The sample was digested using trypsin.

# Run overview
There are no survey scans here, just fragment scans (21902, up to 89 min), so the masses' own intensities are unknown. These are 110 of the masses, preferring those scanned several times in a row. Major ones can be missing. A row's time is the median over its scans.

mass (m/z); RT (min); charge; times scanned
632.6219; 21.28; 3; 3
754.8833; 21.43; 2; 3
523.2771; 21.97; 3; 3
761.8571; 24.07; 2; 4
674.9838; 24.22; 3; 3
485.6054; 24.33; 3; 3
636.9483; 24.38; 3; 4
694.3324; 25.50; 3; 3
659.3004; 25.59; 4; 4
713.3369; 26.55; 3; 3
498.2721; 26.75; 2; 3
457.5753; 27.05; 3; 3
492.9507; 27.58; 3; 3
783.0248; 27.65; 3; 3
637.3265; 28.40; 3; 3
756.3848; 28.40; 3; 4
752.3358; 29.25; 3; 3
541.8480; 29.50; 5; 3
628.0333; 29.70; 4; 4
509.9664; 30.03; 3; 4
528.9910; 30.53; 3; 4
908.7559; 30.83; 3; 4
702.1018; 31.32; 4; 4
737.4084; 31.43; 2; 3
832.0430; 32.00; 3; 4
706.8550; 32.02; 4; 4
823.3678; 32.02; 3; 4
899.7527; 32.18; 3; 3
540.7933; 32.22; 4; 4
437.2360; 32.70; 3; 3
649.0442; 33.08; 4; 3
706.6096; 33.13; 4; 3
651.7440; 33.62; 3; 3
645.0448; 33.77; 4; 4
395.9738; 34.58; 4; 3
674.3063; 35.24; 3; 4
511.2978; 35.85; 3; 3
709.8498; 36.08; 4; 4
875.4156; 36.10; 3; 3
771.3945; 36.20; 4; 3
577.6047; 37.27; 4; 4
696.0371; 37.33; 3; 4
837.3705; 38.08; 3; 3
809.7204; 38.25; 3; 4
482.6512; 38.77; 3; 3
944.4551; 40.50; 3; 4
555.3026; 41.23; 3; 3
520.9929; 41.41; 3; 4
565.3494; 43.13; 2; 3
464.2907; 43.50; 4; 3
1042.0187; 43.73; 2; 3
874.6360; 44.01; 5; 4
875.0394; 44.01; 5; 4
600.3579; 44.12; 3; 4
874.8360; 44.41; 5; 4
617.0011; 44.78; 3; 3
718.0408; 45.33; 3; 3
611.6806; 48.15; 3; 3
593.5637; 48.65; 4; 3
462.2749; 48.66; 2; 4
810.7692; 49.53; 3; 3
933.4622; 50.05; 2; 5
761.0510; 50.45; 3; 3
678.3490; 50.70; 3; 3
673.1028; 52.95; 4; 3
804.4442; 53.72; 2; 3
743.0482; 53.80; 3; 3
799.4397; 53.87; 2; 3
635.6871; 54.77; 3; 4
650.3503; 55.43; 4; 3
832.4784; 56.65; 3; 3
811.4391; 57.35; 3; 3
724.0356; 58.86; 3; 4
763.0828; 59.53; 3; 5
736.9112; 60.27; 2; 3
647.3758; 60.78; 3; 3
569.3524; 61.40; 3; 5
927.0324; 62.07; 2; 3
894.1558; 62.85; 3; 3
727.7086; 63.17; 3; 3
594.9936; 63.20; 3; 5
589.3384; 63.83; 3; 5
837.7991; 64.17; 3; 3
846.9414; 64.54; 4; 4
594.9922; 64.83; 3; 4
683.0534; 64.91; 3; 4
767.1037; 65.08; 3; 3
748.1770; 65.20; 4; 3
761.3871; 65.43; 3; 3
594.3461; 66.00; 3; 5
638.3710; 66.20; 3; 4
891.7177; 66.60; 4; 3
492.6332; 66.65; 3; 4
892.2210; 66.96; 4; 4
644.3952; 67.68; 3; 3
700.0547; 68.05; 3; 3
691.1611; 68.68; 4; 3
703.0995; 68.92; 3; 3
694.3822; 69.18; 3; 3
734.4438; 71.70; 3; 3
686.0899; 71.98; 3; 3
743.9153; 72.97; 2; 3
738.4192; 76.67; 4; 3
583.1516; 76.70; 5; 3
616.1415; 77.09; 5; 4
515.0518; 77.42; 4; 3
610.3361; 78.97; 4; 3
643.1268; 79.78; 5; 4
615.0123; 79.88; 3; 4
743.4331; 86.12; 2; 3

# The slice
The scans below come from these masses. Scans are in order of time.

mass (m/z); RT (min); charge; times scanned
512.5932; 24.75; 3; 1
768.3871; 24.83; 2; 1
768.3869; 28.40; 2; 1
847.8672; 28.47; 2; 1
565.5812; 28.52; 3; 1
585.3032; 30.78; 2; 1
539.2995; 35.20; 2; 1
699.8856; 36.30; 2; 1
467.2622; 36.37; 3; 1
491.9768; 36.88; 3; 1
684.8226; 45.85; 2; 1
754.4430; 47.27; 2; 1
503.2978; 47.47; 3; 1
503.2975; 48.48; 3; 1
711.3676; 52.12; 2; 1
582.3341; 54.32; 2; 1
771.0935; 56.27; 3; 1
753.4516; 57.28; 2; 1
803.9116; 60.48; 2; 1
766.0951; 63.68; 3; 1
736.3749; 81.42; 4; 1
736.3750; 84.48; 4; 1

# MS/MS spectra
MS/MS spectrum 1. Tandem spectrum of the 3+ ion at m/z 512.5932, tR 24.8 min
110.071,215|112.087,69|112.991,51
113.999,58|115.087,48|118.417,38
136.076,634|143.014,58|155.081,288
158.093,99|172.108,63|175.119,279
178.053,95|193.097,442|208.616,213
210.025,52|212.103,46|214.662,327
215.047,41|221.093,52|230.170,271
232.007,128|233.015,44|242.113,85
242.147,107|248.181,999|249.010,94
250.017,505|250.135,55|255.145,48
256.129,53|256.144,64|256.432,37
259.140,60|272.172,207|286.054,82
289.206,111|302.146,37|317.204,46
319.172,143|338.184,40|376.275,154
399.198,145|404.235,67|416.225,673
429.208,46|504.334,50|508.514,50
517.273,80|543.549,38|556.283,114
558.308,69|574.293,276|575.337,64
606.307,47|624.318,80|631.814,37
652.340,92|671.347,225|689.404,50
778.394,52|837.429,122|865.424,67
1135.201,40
Best hit: (+229.16)-GYSSPGSPGTPGSR
Match probability: 0.99
Fragment matches: imm(R-NH3) 112.09, imm(Y) 136.08, y1-NH3 158.09, y1 175.12, y4++ 208.62, tag ion 230.17, int(SPG) 242.11, y5-H2O++ 250.14, int(PGT) 256.13, y5++ 259.14, y3-NH3 302.15, y3 319.17, y4-NH3 399.20, y4 416.23, y5 517.27, y6-H2O 556.28, y6 574.29, b4-H2O 606.31, b4 624.32, y7 671.35, b6 778.39, a7 837.43, b7 865.42

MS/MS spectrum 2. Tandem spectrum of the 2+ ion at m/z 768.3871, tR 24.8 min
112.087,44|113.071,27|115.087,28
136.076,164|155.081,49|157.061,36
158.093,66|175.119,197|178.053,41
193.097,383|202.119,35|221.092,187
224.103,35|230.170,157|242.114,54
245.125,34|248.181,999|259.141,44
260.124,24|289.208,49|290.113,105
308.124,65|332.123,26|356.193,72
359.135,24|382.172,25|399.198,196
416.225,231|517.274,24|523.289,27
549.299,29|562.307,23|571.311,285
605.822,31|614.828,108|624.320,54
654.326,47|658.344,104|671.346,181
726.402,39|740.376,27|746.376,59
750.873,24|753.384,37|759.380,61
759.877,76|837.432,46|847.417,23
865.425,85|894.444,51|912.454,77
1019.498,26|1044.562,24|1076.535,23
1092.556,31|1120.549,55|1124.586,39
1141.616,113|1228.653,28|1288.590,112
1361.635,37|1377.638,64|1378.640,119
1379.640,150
The same neutral mass as scan 1, in a different charge state and at about the same time. Recurring here: scan 1's b4, b7, y1, y4, y5 and y7.
Best hit: (+229.16)-GYSSPGSPGTPGSR
Match probability: 0.80
Other possibilities: something unlisted (0.20)
Fragment matches: imm(R-NH3) 112.09, imm(Y) 136.08, y1-NH3 158.09, y1 175.12, int(SPG-H2O) 224.10, tag ion 230.17, int(SPG) 242.11, y2-NH3 245.13, y4-NH3 399.20, y4 416.23, y5 517.27, b4 624.32, y7-NH3 654.33, y7 671.35, p-H2O++ 759.38, p-NH3++ 759.88, a7 837.43, b7-H2O 847.42, b7 865.43, y10-H2O 894.44, y10 912.45, b9 1019.50, a10 1092.56, b10 1120.55

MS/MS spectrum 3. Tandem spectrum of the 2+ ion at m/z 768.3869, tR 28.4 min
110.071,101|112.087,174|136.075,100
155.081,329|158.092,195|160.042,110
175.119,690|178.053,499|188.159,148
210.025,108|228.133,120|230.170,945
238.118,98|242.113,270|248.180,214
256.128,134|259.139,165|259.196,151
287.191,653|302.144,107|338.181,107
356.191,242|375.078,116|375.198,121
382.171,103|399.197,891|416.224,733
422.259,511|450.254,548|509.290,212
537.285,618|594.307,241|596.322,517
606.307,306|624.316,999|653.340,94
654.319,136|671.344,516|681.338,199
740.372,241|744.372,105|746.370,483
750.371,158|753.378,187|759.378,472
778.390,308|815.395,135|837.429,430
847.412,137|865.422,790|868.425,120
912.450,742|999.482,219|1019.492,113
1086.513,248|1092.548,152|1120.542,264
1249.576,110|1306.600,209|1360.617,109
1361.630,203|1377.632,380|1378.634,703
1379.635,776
Same neutral mass as scan 1, at another charge, but 4 min later. Recurring here: that scan's b4, b6, b7, y1, y4 and y7.
Best hit: (+229.16)-GYSSPGSPGTPGSR
Match probability: 0.99
Fragment matches: imm(R-NH3) 112.09, imm(Y) 136.08, int(PG) 155.08, y1-NH3 158.09, y1 175.12, tag ion 230.17, int(PGT-H2O) 238.12, int(SPG) 242.11, int(PGT) 256.13, a1 259.20, b1 287.19, y3-NH3 302.14, y4-NH3 399.20, y4 416.22, a2 422.26, b2 450.25, a3 509.29, b3 537.29, a4 596.32, b4-H2O 606.31, b4 624.32, y7-H2O 653.34, y7-NH3 654.32, y7 671.34, y8-H2O 740.37, p-H2O++ 759.38, b6 778.39, y9 815.40, a7 837.43, b7-H2O 847.41, b7 865.42, y10 912.45, y11 999.48, b9 1019.49, y12 1086.51, a10 1092.55, b10 1120.54, y13 1249.58

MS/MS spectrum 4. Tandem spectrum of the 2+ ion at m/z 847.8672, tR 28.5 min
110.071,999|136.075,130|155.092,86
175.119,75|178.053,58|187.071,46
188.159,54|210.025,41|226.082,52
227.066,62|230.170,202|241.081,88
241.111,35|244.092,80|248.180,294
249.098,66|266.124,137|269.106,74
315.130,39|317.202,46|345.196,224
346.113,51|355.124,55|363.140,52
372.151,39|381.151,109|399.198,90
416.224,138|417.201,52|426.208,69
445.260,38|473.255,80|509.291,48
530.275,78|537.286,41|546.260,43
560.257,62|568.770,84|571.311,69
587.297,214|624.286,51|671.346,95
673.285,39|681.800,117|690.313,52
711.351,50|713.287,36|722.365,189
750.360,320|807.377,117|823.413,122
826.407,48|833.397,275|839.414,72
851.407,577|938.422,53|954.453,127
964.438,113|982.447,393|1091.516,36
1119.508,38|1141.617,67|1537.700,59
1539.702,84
Best hit: (+229.16)-DQGGYTMHQDQEG
Match probability: 0.99
Fragment matches: imm(H) 110.07, imm(Y) 136.08, y2-H2O 187.07, tag ion 230.17, int(MH-CO) 241.11, int(QD) 244.09, int(HQ) 266.12, int(MH) 269.11, y3-H2O 315.13, a1 317.20, b1 345.20, int(QDQ) 372.15, int(HQD) 381.15, a2 445.26, b2 473.26, b3 530.28, b8++ 560.26, b4 587.30, b9++ 624.29, b10-NH3++ 673.29, b10++ 681.80, y6 713.29, a5 722.37, b5 750.36, a6 823.41, b6-H2O 833.40, b6 851.41, a7 954.45, b7-H2O 964.44, b7 982.45, a8 1091.52, b8 1119.51

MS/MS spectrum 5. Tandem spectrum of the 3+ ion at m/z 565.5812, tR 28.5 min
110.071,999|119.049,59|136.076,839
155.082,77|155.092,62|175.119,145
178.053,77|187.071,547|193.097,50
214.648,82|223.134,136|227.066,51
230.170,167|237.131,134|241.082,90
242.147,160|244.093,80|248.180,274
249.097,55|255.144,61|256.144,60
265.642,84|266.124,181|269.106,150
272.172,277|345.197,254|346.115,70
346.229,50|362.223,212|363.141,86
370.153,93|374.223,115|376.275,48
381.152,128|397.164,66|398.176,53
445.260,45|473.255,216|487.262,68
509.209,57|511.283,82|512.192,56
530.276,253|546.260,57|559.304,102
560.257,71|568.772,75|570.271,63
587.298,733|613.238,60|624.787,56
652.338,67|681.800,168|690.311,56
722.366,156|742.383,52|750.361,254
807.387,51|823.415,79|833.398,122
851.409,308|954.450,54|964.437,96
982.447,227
The same neutral mass as scan 4, in a different charge state and at about the same time. Shared peaks include scan 4's b2, b3, b4, b5, b6, b7, b8++ and b10++.
Best hit: (+229.16)-DQGGYTMHQDQEG
Match probability: 0.99
Fragment matches: imm(H) 110.07, imm(Y) 136.08, y2-H2O 187.07, tag ion 230.17, int(QD) 244.09, int(HQ) 266.12, int(MH) 269.11, b1 345.20, int(TMH) 370.15, int(HQD) 381.15, int(MHQ) 397.16, a2 445.26, b2 473.26, int(HQDQ) 509.21, int(MHQD) 512.19, b3 530.28, a4 559.30, b8++ 560.26, b4-NH3 570.27, b4 587.30, b10++ 681.80, a5 722.37, b5 750.36, a6 823.42, b6-H2O 833.40, b6 851.41, a7 954.45, b7-H2O 964.44, b7 982.45

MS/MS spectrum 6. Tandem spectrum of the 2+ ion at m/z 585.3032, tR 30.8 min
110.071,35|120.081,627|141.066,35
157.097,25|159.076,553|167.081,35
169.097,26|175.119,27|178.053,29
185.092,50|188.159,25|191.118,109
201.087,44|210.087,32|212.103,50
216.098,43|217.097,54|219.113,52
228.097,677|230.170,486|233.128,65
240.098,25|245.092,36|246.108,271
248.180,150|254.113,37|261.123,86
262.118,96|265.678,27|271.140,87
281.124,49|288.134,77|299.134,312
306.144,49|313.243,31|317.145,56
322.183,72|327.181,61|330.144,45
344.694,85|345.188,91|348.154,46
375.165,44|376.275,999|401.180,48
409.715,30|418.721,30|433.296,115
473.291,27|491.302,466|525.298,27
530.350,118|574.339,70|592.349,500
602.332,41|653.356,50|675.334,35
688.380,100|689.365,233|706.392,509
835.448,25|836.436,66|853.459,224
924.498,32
Best hit: SASAFNTDK(+229.16)
Match probability: 0.99
Fragment matches: imm(F) 120.08, b2-H2O 141.07, b2 159.08, int(AF-CO) 191.12, int(NT) 216.10, int(AF) 219.11, b3-H2O 228.10, tag ion 230.17, b3 246.11, int(FN) 262.12, int(SAF-H2O) 288.13, b4-H2O 299.13, int(SAF) 306.14, b4 317.15, y4-H2O++ 344.69, y4-NH3++ 345.19, y1 376.28, y5-NH3++ 418.72, y2-H2O 473.29, y2 491.30, y3-H2O 574.34, y3 592.35, y4-H2O 688.38, y4-NH3 689.37, y4 706.39, y5-H2O 835.45, y5-NH3 836.44, y5 853.46, y6 924.50

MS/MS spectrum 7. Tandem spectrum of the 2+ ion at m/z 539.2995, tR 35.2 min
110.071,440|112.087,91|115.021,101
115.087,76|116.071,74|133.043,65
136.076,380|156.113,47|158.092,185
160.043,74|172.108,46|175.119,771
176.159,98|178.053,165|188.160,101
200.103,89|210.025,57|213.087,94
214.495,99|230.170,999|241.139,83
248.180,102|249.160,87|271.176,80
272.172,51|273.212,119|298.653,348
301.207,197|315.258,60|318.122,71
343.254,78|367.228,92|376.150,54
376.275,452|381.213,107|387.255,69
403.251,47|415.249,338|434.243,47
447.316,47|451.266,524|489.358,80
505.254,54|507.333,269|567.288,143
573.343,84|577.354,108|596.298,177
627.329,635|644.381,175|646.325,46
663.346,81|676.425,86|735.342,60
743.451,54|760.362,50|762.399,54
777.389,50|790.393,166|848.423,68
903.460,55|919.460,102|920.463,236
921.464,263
Best hit: (+229.16)-ANPDYLR
Match probability: 0.98
Fragment matches: imm(R-NH3) 112.09, imm(Y) 136.08, y1-NH3 158.09, y1 175.12, tag ion 230.17, y2-NH3 271.18, a1 273.21, b1 301.21, int(PDY) 376.15, a2 387.26, b2 415.25, y3-NH3 434.24, y3 451.27, b4 627.33, y5-NH3 646.33, y5 663.35, y6-NH3 760.36, a5 762.40, y6 777.39, b5 790.39

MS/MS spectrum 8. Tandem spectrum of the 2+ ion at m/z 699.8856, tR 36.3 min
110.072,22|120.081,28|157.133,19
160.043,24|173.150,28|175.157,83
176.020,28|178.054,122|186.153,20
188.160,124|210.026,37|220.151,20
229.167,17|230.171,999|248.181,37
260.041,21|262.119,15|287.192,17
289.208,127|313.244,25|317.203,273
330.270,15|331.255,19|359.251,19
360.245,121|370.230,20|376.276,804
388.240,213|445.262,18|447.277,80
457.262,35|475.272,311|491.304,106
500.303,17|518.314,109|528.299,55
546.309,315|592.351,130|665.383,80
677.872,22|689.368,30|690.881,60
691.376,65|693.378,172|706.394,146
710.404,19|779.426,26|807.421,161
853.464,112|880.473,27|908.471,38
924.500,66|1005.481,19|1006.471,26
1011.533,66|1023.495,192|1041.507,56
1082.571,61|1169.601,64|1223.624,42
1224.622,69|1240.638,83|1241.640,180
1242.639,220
Against scan 6, this peptide measures about 229.16 Da heavier. The peaks in common include that scan's y1, y2, y3, y4, y5 and y6. Moved by the same mass: that scan's b2 to 388.24, b3 to 475.27, b4 to 546.31.
Best hit: (+229.16)-SASAFNTDK(+229.16)
Match probability: 0.99
Fragment matches: imm(F) 120.08, tag ion 230.17, int(FN) 262.12, a1 289.21, b1 317.20, y1-NH3 359.25, a2 360.25, b2-H2O 370.23, y1 376.28, b2 388.24, a3 447.28, b3-H2O 457.26, b3 475.27, y2 491.30, a4 518.31, b4-H2O 528.30, b4 546.31, y3 592.35, a5 665.38, y4-NH3 689.37, p-H2O++ 690.88, p-NH3++ 691.38, b5 693.38, y4 706.39, a6 779.43, b6 807.42, y5 853.46, a7 880.47, b7 908.47, y6 924.50, b8-H2O 1005.48, b8-NH3 1006.47, y7 1011.53, b8 1023.50, y8 1082.57

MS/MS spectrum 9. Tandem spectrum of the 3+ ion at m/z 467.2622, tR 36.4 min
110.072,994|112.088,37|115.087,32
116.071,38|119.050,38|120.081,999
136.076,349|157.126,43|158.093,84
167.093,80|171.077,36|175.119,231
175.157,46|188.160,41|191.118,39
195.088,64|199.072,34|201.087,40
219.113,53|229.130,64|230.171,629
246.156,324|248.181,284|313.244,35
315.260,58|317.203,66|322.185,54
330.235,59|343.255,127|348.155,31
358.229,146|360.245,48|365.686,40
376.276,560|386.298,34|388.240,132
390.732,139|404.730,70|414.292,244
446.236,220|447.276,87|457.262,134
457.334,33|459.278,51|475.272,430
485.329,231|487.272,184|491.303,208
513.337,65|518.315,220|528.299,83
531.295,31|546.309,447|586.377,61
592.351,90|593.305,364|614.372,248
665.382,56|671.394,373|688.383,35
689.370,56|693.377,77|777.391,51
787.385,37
Best hit: (+229.16)-SASAFNTDK(+229.16) isolated at M+1
Match probability: 0.99
Fragment matches: imm(F) 120.08, tag ion 230.17, y2++ 246.16, b1 317.20, a2 360.25, y1 376.28, b2 388.24, a3 447.28, b3-H2O 457.26, b3 475.27, y2 491.30, a4 518.32, b4-H2O 528.30, b4 546.31, y3 592.35, a5 665.38, y4-H2O 688.38, y4-NH3 689.37, b5 693.38

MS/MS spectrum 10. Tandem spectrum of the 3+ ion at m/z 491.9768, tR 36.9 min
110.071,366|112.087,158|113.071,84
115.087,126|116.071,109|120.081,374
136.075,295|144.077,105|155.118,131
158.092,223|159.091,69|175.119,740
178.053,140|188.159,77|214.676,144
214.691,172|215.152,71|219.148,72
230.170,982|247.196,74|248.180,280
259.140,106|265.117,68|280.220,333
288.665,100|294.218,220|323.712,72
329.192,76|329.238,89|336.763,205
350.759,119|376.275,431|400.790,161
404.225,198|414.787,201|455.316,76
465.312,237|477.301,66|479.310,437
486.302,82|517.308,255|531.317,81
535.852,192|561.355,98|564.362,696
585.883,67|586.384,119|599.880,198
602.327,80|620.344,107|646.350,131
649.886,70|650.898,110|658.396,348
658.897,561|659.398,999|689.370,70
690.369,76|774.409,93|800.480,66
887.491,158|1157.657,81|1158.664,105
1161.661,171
Best hit: (+229.16)-K(+229.16)LQELGATR
Match probability: 0.99
Fragment matches: imm(R-NH3) 112.09, y1-NH3 158.09, y1 175.12, tag ion 230.17, y2-NH3 259.14, b1++ 294.22, y3-H2O 329.19, b2++ 350.76, y4 404.23, b3++ 414.79, b4++ 479.31, p-NH3+++ 486.30, y5 517.31, b5++ 535.85, b6++ 564.36, b7++ 599.88, y6 646.35, y7 774.41, y8 887.49

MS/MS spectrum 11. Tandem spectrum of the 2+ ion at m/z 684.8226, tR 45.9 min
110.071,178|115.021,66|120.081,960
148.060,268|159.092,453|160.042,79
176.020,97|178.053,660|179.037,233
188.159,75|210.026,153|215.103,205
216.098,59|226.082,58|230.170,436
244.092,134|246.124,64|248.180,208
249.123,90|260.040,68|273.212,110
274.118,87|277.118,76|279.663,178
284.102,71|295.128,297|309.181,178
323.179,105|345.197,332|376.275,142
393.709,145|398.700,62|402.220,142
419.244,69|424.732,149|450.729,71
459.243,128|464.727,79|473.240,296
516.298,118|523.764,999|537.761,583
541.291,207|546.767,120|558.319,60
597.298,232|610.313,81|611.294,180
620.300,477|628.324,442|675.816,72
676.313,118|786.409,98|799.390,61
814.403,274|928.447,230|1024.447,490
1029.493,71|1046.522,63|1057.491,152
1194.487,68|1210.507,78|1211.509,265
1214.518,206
Best hit: (+229.16)-DGRSWNEFE
Match probability: 0.99
Fragment matches: imm(F) 120.08, y1 148.06, imm(W) 159.09, int(NE-CO) 216.10, int(NE-H2O) 226.08, tag ion 230.17, int(NE) 244.09, int(SW-CO) 246.12, int(SW) 274.12, y2-H2O 277.12, y2 295.13, b4++ 323.18, b1 345.20, b2 402.22, b6-NH3++ 464.73, b6++ 473.24, b7++ 537.76, b3-NH3 541.29, b3 558.32, b8++ 611.29, b4-NH3 628.32, p-H2O++ 675.82, p-NH3++ 676.31, b5-NH3 814.40, b6-NH3 928.45, y8 1024.45, b7-NH3 1057.49

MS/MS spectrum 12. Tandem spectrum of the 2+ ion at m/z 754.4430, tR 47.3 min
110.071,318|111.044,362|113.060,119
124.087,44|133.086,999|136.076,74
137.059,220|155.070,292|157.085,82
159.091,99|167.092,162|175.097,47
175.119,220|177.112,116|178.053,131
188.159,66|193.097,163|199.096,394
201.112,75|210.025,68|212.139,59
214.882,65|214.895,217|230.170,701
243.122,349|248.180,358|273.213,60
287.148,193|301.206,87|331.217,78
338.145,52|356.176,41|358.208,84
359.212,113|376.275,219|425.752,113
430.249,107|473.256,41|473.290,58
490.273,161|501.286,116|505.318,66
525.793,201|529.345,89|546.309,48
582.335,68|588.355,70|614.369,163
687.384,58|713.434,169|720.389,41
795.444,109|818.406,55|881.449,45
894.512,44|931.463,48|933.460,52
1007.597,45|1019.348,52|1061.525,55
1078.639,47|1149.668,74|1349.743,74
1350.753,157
Best hit: (+229.16)-EAALVHEALVAR
Match probability: 0.99
Fragment matches: imm(H) 110.07, y1 175.12, tag ion 230.17, a1 331.22, int(HEA) 338.15, b1 359.21, b6++ 425.75, b2 430.25, a3 473.29, b7++ 490.27, b3 501.29, b8++ 525.79, y5 529.35, b9++ 582.34, b4 614.37, b5 713.43, y7 795.44, y8 894.51, y9 1007.60, y10 1078.64, y11 1149.67

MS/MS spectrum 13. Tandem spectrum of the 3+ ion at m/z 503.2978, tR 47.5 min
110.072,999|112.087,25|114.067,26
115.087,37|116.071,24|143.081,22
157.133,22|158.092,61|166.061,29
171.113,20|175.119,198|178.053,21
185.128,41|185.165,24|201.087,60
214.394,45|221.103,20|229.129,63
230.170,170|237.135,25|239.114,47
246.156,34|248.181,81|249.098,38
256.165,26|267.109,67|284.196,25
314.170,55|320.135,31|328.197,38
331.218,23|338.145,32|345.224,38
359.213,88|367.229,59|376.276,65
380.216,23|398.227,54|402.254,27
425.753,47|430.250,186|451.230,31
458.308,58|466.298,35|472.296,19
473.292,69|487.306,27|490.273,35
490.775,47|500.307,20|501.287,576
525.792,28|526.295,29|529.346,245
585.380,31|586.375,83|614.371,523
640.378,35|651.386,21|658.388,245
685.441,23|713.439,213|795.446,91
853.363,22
Same neutral mass as scan 12, at another charge and at about the same time. The peaks in common include that scan's b4, b5, b6++, b7++, b8++, y1, y5 and y7.
Best hit: (+229.16)-EAALVHEALVAR
Match probability: 0.99
Fragment matches: imm(H) 110.07, imm(R-NH3) 112.09, int(AA-CO) 115.09, int(AA) 143.08, int(AL-CO) 157.13, y1-NH3 158.09, int(VA) 171.11, y1 175.12, int(AL) 185.13, int(EA) 201.09, y2-NH3 229.13, tag ion 230.17, int(VH) 237.14, int(HE-CO) 239.11, y2 246.16, int(HE-H2O) 249.10, int(AAL) 256.17, int(HE) 267.11, int(ALV) 284.20, int(EAL) 314.17, int(HEA-H2O) 320.14, y3-NH3 328.20, a1 331.22, int(HEA) 338.15, y3 345.22, b1 359.21, y7++ 398.23, a2 402.25, b6++ 425.75, b2 430.25, int(HEAL) 451.23, y4 458.31, a3 473.29, b7++ 490.27, b3 501.29, b8++ 525.79, b8++ 13C 526.30, y5 529.35, a4 586.38, b4 614.37, y6-H2O 640.38, y6 658.39, a5 685.44, b5 713.44, y7 795.45

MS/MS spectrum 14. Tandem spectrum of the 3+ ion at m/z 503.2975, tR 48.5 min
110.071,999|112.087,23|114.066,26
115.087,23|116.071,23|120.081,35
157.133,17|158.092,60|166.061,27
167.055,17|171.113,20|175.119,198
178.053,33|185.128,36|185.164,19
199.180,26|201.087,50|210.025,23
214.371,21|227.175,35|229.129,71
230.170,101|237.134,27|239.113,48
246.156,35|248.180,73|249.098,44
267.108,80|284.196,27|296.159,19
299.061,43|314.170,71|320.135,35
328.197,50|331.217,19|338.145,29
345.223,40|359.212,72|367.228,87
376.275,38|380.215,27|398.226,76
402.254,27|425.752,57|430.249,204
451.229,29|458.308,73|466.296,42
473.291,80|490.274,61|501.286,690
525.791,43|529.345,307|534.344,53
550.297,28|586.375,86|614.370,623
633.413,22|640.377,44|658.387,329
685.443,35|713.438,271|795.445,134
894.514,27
Same neutral mass as scan 12, in a different charge state. Shared peaks include that scan's b5, b6++, b7++, b8++, y1, y5, y7 and y8.
Best hit: (+229.16)-EAALVHEALVAR
Match probability: 0.99
Fragment matches: imm(H) 110.07, imm(R-NH3) 112.09, int(AL-CO) 157.13, y1-NH3 158.09, int(VA) 171.11, y1 175.12, int(AL) 185.13, int(EA) 201.09, y2-NH3 229.13, tag ion 230.17, int(VH) 237.13, int(HE-CO) 239.11, y2 246.16, int(HE-H2O) 249.10, int(HE) 267.11, int(ALV) 284.20, int(EAL-H2O) 296.16, int(EAL) 314.17, int(HEA-H2O) 320.14, y3-NH3 328.20, a1 331.22, int(HEA) 338.15, y3 345.22, b1 359.21, y7++ 398.23, a2 402.25, b6++ 425.75, b2 430.25, int(HEAL) 451.23, y4 458.31, a3 473.29, b7++ 490.27, b3 501.29, b8++ 525.79, y5 529.35, a4 586.38, b4 614.37, y6-H2O 640.38, y6 658.39, a5 685.44, b5 713.44, y7 795.45, y8 894.51

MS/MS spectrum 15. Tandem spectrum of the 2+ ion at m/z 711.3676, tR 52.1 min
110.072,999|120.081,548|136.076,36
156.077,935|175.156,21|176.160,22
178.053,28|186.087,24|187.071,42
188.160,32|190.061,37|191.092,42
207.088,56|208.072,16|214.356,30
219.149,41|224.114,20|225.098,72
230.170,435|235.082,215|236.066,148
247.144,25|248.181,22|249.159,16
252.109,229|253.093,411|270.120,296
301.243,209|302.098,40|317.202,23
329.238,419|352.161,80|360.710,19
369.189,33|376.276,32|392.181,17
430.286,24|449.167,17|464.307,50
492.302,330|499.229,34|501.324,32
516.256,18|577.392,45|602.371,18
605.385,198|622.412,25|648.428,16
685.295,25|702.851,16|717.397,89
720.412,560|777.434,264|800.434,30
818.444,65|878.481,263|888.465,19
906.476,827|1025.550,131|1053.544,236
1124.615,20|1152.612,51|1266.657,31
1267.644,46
Best hit: (+229.16)-VYLDGEFVNH
Match probability: 0.99
Fragment matches: imm(H) 110.07, imm(F) 120.08, imm(Y) 136.08, y1 156.08, int(GE) 187.07, int(FV-CO) 219.15, tag ion 230.17, int(FV) 247.14, y2-H2O 252.11, y2-NH3 253.09, y2 270.12, a1 301.24, int(DGE) 302.10, b1 329.24, y3-NH3 352.16, y3 369.19, int(YLD) 392.18, int(DGEF) 449.17, a2 464.31, b2 492.30, y4-NH3 499.23, y4 516.26, a3 577.39, b3 605.39, y6-NH3 685.30, p-NH3++ 702.85, b4 720.41, b5 777.43, a6 878.48, b6-H2O 888.47, b6 906.48, a7 1025.55, b7 1053.54, a8 1124.62, b8 1152.61, b9 1266.66

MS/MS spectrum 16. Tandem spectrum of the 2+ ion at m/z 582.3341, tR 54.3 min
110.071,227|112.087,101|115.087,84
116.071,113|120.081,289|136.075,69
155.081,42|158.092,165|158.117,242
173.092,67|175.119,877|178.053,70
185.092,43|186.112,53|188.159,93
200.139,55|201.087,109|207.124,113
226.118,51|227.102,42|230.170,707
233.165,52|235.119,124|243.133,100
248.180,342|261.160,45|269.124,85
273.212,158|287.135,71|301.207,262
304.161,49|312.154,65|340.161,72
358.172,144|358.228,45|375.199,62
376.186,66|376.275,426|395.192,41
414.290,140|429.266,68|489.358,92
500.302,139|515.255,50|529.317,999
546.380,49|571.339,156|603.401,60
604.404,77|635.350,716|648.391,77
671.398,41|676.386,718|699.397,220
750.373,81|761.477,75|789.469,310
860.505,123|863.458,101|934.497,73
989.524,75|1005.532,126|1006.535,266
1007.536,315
Best hit: (+229.16)-ALDFIAER
Match probability: 0.99
Fragment matches: imm(R-NH3) 112.09, imm(F) 120.08, y1-NH3 158.09, int(AE-CO) 173.09, y1 175.12, int(AE) 201.09, tag ion 230.17, int(FI-CO) 233.17, int(FI) 261.16, a1 273.21, y2-NH3 287.14, b1 301.21, y2 304.16, y3-NH3 358.17, y3 375.20, int(LDF) 376.19, b2 414.29, b3 529.32, y5 635.35, a4 648.39, b4 676.39, y6 750.37, a5 761.48, b5 789.47, b6 860.51, y7 863.46

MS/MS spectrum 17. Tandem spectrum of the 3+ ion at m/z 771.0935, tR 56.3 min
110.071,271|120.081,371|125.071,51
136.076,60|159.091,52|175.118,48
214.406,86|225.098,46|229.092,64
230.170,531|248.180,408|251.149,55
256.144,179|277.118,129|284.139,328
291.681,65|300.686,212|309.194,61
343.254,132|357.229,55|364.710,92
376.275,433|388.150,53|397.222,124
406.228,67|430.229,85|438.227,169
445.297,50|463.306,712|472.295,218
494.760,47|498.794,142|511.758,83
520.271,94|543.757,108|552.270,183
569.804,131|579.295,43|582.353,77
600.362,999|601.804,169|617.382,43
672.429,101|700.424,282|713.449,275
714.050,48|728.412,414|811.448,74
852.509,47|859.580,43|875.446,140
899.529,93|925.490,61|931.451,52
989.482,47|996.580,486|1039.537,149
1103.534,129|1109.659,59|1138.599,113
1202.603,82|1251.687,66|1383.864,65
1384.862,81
Best hit: (+229.16)-LEQQM(+15.99)NNVLPWLHSK(+229.16)
Match probability: 0.99
Fragment matches: imm(H) 110.07, imm(W) 159.09, int(HS) 225.10, int(NN) 229.09, tag ion 230.17, int(LH) 251.15, int(PW-CO) 256.14, int(PW) 284.14, y3-H2O++ 291.68, y3++ 300.69, b1 343.25, y4++ 357.23, y1 376.28, int(LPW) 397.22, y2-H2O 445.30, y2 463.31, b2 472.30, y6++ 498.79, y3-H2O 582.35, y4 713.45, b4 728.41, b5-CH4SO 811.45, b5 875.45, y5 899.53, b6-CH4SO 925.49, b6 989.48, y6 996.58, b7-CH4SO 1039.54, b7 1103.53, y7 1109.66, b8-CH4SO 1138.60, b8 1202.60, b9-CH4SO 1251.69

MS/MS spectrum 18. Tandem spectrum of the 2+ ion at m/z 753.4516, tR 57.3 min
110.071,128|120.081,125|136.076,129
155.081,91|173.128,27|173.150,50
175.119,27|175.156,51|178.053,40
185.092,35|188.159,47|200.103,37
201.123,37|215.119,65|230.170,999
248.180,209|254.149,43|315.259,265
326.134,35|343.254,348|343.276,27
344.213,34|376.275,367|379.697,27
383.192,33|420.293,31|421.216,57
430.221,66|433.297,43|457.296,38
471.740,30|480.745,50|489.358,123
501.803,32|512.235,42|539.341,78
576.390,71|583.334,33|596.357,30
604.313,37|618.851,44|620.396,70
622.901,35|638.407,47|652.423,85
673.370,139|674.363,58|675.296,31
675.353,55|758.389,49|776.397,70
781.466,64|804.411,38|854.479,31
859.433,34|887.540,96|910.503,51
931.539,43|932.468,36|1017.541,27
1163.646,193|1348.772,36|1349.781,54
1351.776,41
Best hit: (+229.16)-LPGVEEYIK(+229.16)
Match probability: 0.99
Fragment matches: imm(Y) 136.08, tag ion 230.17, int(PGV) 254.15, a1 315.26, b1 343.25, y1 376.28, int(PGVE) 383.19, y2 489.36, int(PGVEE) 512.24, y3 652.42, int(PGVEEY) 675.30, y4 781.47, b6 854.48, y5 910.50, b7 1017.54, y8 1163.65

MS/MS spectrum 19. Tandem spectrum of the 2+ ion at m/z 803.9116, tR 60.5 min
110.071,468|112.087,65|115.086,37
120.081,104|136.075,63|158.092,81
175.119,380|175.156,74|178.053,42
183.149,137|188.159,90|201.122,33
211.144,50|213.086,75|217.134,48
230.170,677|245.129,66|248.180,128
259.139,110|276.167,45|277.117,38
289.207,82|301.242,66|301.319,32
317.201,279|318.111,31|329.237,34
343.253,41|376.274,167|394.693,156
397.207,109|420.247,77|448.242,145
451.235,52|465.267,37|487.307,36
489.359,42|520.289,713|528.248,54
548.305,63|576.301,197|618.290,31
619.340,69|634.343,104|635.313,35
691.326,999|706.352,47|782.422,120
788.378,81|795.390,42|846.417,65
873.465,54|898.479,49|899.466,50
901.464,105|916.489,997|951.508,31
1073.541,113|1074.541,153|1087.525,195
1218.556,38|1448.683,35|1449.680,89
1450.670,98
Best hit: (+229.16)-SMQDPIADMLTR
Match probability: 0.99
Fragment matches: imm(R-NH3) 112.09, y1-NH3 158.09, y1 175.12, int(PI-CO) 183.15, int(PI) 211.14, int(DP) 213.09, int(ML-CO) 217.13, tag ion 230.17, int(ML) 245.13, y2-NH3 259.14, y2 276.17, a1 289.21, b1 317.20, int(ADM) 318.11, int(DPIA) 397.21, a2 420.25, b2 448.24, y4 520.29, int(PIADM) 528.25, a3 548.31, b3 576.30, y5-NH3 618.29, y5 635.31, b4 691.33, y6 706.35, b5 788.38, p-NH3++ 795.39, a6 873.47, y8-H2O 898.48, y8-NH3 899.47, b6 901.46, y8 916.49, b8 1087.53, b9 1218.56

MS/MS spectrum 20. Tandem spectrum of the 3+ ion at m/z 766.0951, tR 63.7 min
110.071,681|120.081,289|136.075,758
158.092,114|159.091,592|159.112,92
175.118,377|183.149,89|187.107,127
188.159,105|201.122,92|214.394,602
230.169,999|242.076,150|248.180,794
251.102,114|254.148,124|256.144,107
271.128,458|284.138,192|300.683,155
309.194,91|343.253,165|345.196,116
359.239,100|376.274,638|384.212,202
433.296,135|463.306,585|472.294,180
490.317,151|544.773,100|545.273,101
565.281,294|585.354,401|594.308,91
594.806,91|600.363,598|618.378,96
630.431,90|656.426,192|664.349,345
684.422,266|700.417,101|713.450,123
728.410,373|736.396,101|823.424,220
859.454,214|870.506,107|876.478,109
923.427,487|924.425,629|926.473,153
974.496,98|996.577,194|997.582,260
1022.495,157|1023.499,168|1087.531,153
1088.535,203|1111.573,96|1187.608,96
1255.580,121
Best hit: (+229.16)-LEQQMNNVLPWLHSK(+229.16) isolated at M+1
Match probability: 0.98
Fragment matches: imm(H) 110.07, imm(W) 159.09, tag ion 230.17, y3++ 300.68, b1 343.25, y1 376.27, y2 463.31, b2 472.29, a4 700.42, y4 713.45, b4 728.41, b5 859.45, y6 996.58, y6 13C 997.58, b7 1087.53, b7 13C 1088.54

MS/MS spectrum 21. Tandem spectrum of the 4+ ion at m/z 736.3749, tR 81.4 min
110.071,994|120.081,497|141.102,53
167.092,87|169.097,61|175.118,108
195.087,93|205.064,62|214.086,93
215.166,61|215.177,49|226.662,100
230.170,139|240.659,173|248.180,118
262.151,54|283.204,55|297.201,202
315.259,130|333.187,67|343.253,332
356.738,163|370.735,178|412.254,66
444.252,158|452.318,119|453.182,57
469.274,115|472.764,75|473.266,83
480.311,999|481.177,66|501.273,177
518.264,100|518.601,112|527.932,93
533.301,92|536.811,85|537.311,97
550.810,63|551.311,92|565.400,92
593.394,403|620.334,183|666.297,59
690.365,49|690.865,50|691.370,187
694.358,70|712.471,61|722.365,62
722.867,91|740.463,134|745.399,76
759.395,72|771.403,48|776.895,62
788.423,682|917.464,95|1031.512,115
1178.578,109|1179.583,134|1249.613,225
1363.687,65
Best hit: (+229.16)-IHLFM(+15.99)GGVGNDGHIAFNEPASSLASR
Match probability: 0.99
Fragment matches: imm(H) 110.07, imm(F) 120.08, int(PA-CO) 141.10, int(GH-CO) 167.09, int(PA) 169.10, y1 175.12, int(GH) 195.09, int(M(+15.99)G) 205.06, tag ion 230.17, b2++ 240.66, y2 262.15, b3++ 297.20, a1 315.26, y3 333.19, b1 343.25, b4++ 370.74, b5++ 444.25, a2 452.32, b6++ 472.76, b6++ 13C 473.27, b2 480.31, b7++ 501.27, y5 533.30, b8++ 550.81, a3 565.40, b3 593.39, y6 620.33, y7 691.37, a4 712.47, b12++ 722.37, b12++ 13C 722.87, b4 740.46, y8-NH3 771.40, y8 788.42, y9 917.46, y10 1031.51, y11 1178.58, y11 13C 1179.58, y12 1249.61

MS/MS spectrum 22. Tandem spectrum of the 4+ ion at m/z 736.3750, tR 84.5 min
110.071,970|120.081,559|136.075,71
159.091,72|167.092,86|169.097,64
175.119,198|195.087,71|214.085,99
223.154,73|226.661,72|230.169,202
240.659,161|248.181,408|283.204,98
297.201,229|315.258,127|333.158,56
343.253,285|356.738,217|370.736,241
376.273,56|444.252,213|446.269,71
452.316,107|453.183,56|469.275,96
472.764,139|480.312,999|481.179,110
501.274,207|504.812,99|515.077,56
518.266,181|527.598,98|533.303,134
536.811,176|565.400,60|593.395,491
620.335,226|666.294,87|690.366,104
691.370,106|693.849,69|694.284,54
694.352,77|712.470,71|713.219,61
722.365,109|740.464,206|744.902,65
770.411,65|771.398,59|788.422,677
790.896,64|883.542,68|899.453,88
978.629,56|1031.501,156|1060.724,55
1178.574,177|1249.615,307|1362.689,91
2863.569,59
Same precursor as scan 21, but 3 min later. The peaks in common include that scan's y1, y5, y6, y7, y8, y10, y11 and y12.
Best hit: (+229.16)-IHLFM(+15.99)GGVGNDGHIAFNEPASSLASR
Match probability: 0.99
Fragment matches: imm(H) 110.07, imm(F) 120.08, int(GH-CO) 167.09, int(PA) 169.10, y1 175.12, int(GH) 195.09, tag ion 230.17, b2++ 240.66, b3++ 297.20, a1 315.26, b1 343.25, b4++ 370.74, b5++ 444.25, y4 446.27, a2 452.32, b6++ 472.76, b2 480.31, b7++ 501.27, b13+++ 527.60, y5 533.30, a3 565.40, b3 593.40, y6 620.34, y7 691.37, b11++ 693.85, b11++ 13C 694.35, a4 712.47, b12++ 722.37, b4 740.46, y8-H2O 770.41, y8-NH3 771.40, y8 788.42, b13++ 790.90, y9-H2O 899.45, y10 1031.50, y11 1178.57, y12 1249.62, y13 1362.69

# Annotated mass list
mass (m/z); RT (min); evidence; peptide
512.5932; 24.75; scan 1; (+229.16)-GYSSPGSPGTPGSR
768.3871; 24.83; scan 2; (+229.16)-GYSSPGSPGTPGSR (uncertain)
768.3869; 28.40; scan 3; (+229.16)-GYSSPGSPGTPGSR
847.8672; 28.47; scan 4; (+229.16)-DQGGYTMHQDQEG
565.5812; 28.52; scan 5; (+229.16)-DQGGYTMHQDQEG
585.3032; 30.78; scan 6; SASAFNTDK(+229.16)
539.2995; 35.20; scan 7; (+229.16)-ANPDYLR
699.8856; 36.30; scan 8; (+229.16)-SASAFNTDK(+229.16)
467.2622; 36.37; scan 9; (+229.16)-SASAFNTDK(+229.16) isolated at M+1
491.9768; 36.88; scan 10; (+229.16)-K(+229.16)LQELGATR
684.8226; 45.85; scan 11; (+229.16)-DGRSWNEFE
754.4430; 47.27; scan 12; (+229.16)-EAALVHEALVAR
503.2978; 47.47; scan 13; (+229.16)-EAALVHEALVAR
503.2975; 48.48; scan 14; (+229.16)-EAALVHEALVAR
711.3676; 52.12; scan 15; (+229.16)-VYLDGEFVNH
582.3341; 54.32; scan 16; (+229.16)-ALDFIAER
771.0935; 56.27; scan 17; (+229.16)-LEQQM(+15.99)NNVLPWLHSK(+229.16)
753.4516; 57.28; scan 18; (+229.16)-LPGVEEYIK(+229.16)
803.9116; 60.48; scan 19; (+229.16)-SMQDPIADMLTR
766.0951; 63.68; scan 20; (+229.16)-LEQQMNNVLPWLHSK(+229.16) isolated at M+1
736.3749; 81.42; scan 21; (+229.16)-IHLFM(+15.99)GGVGNDGHIAFNEPASSLASR
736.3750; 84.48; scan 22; (+229.16)-IHLFM(+15.99)GGVGNDGHIAFNEPASSLASR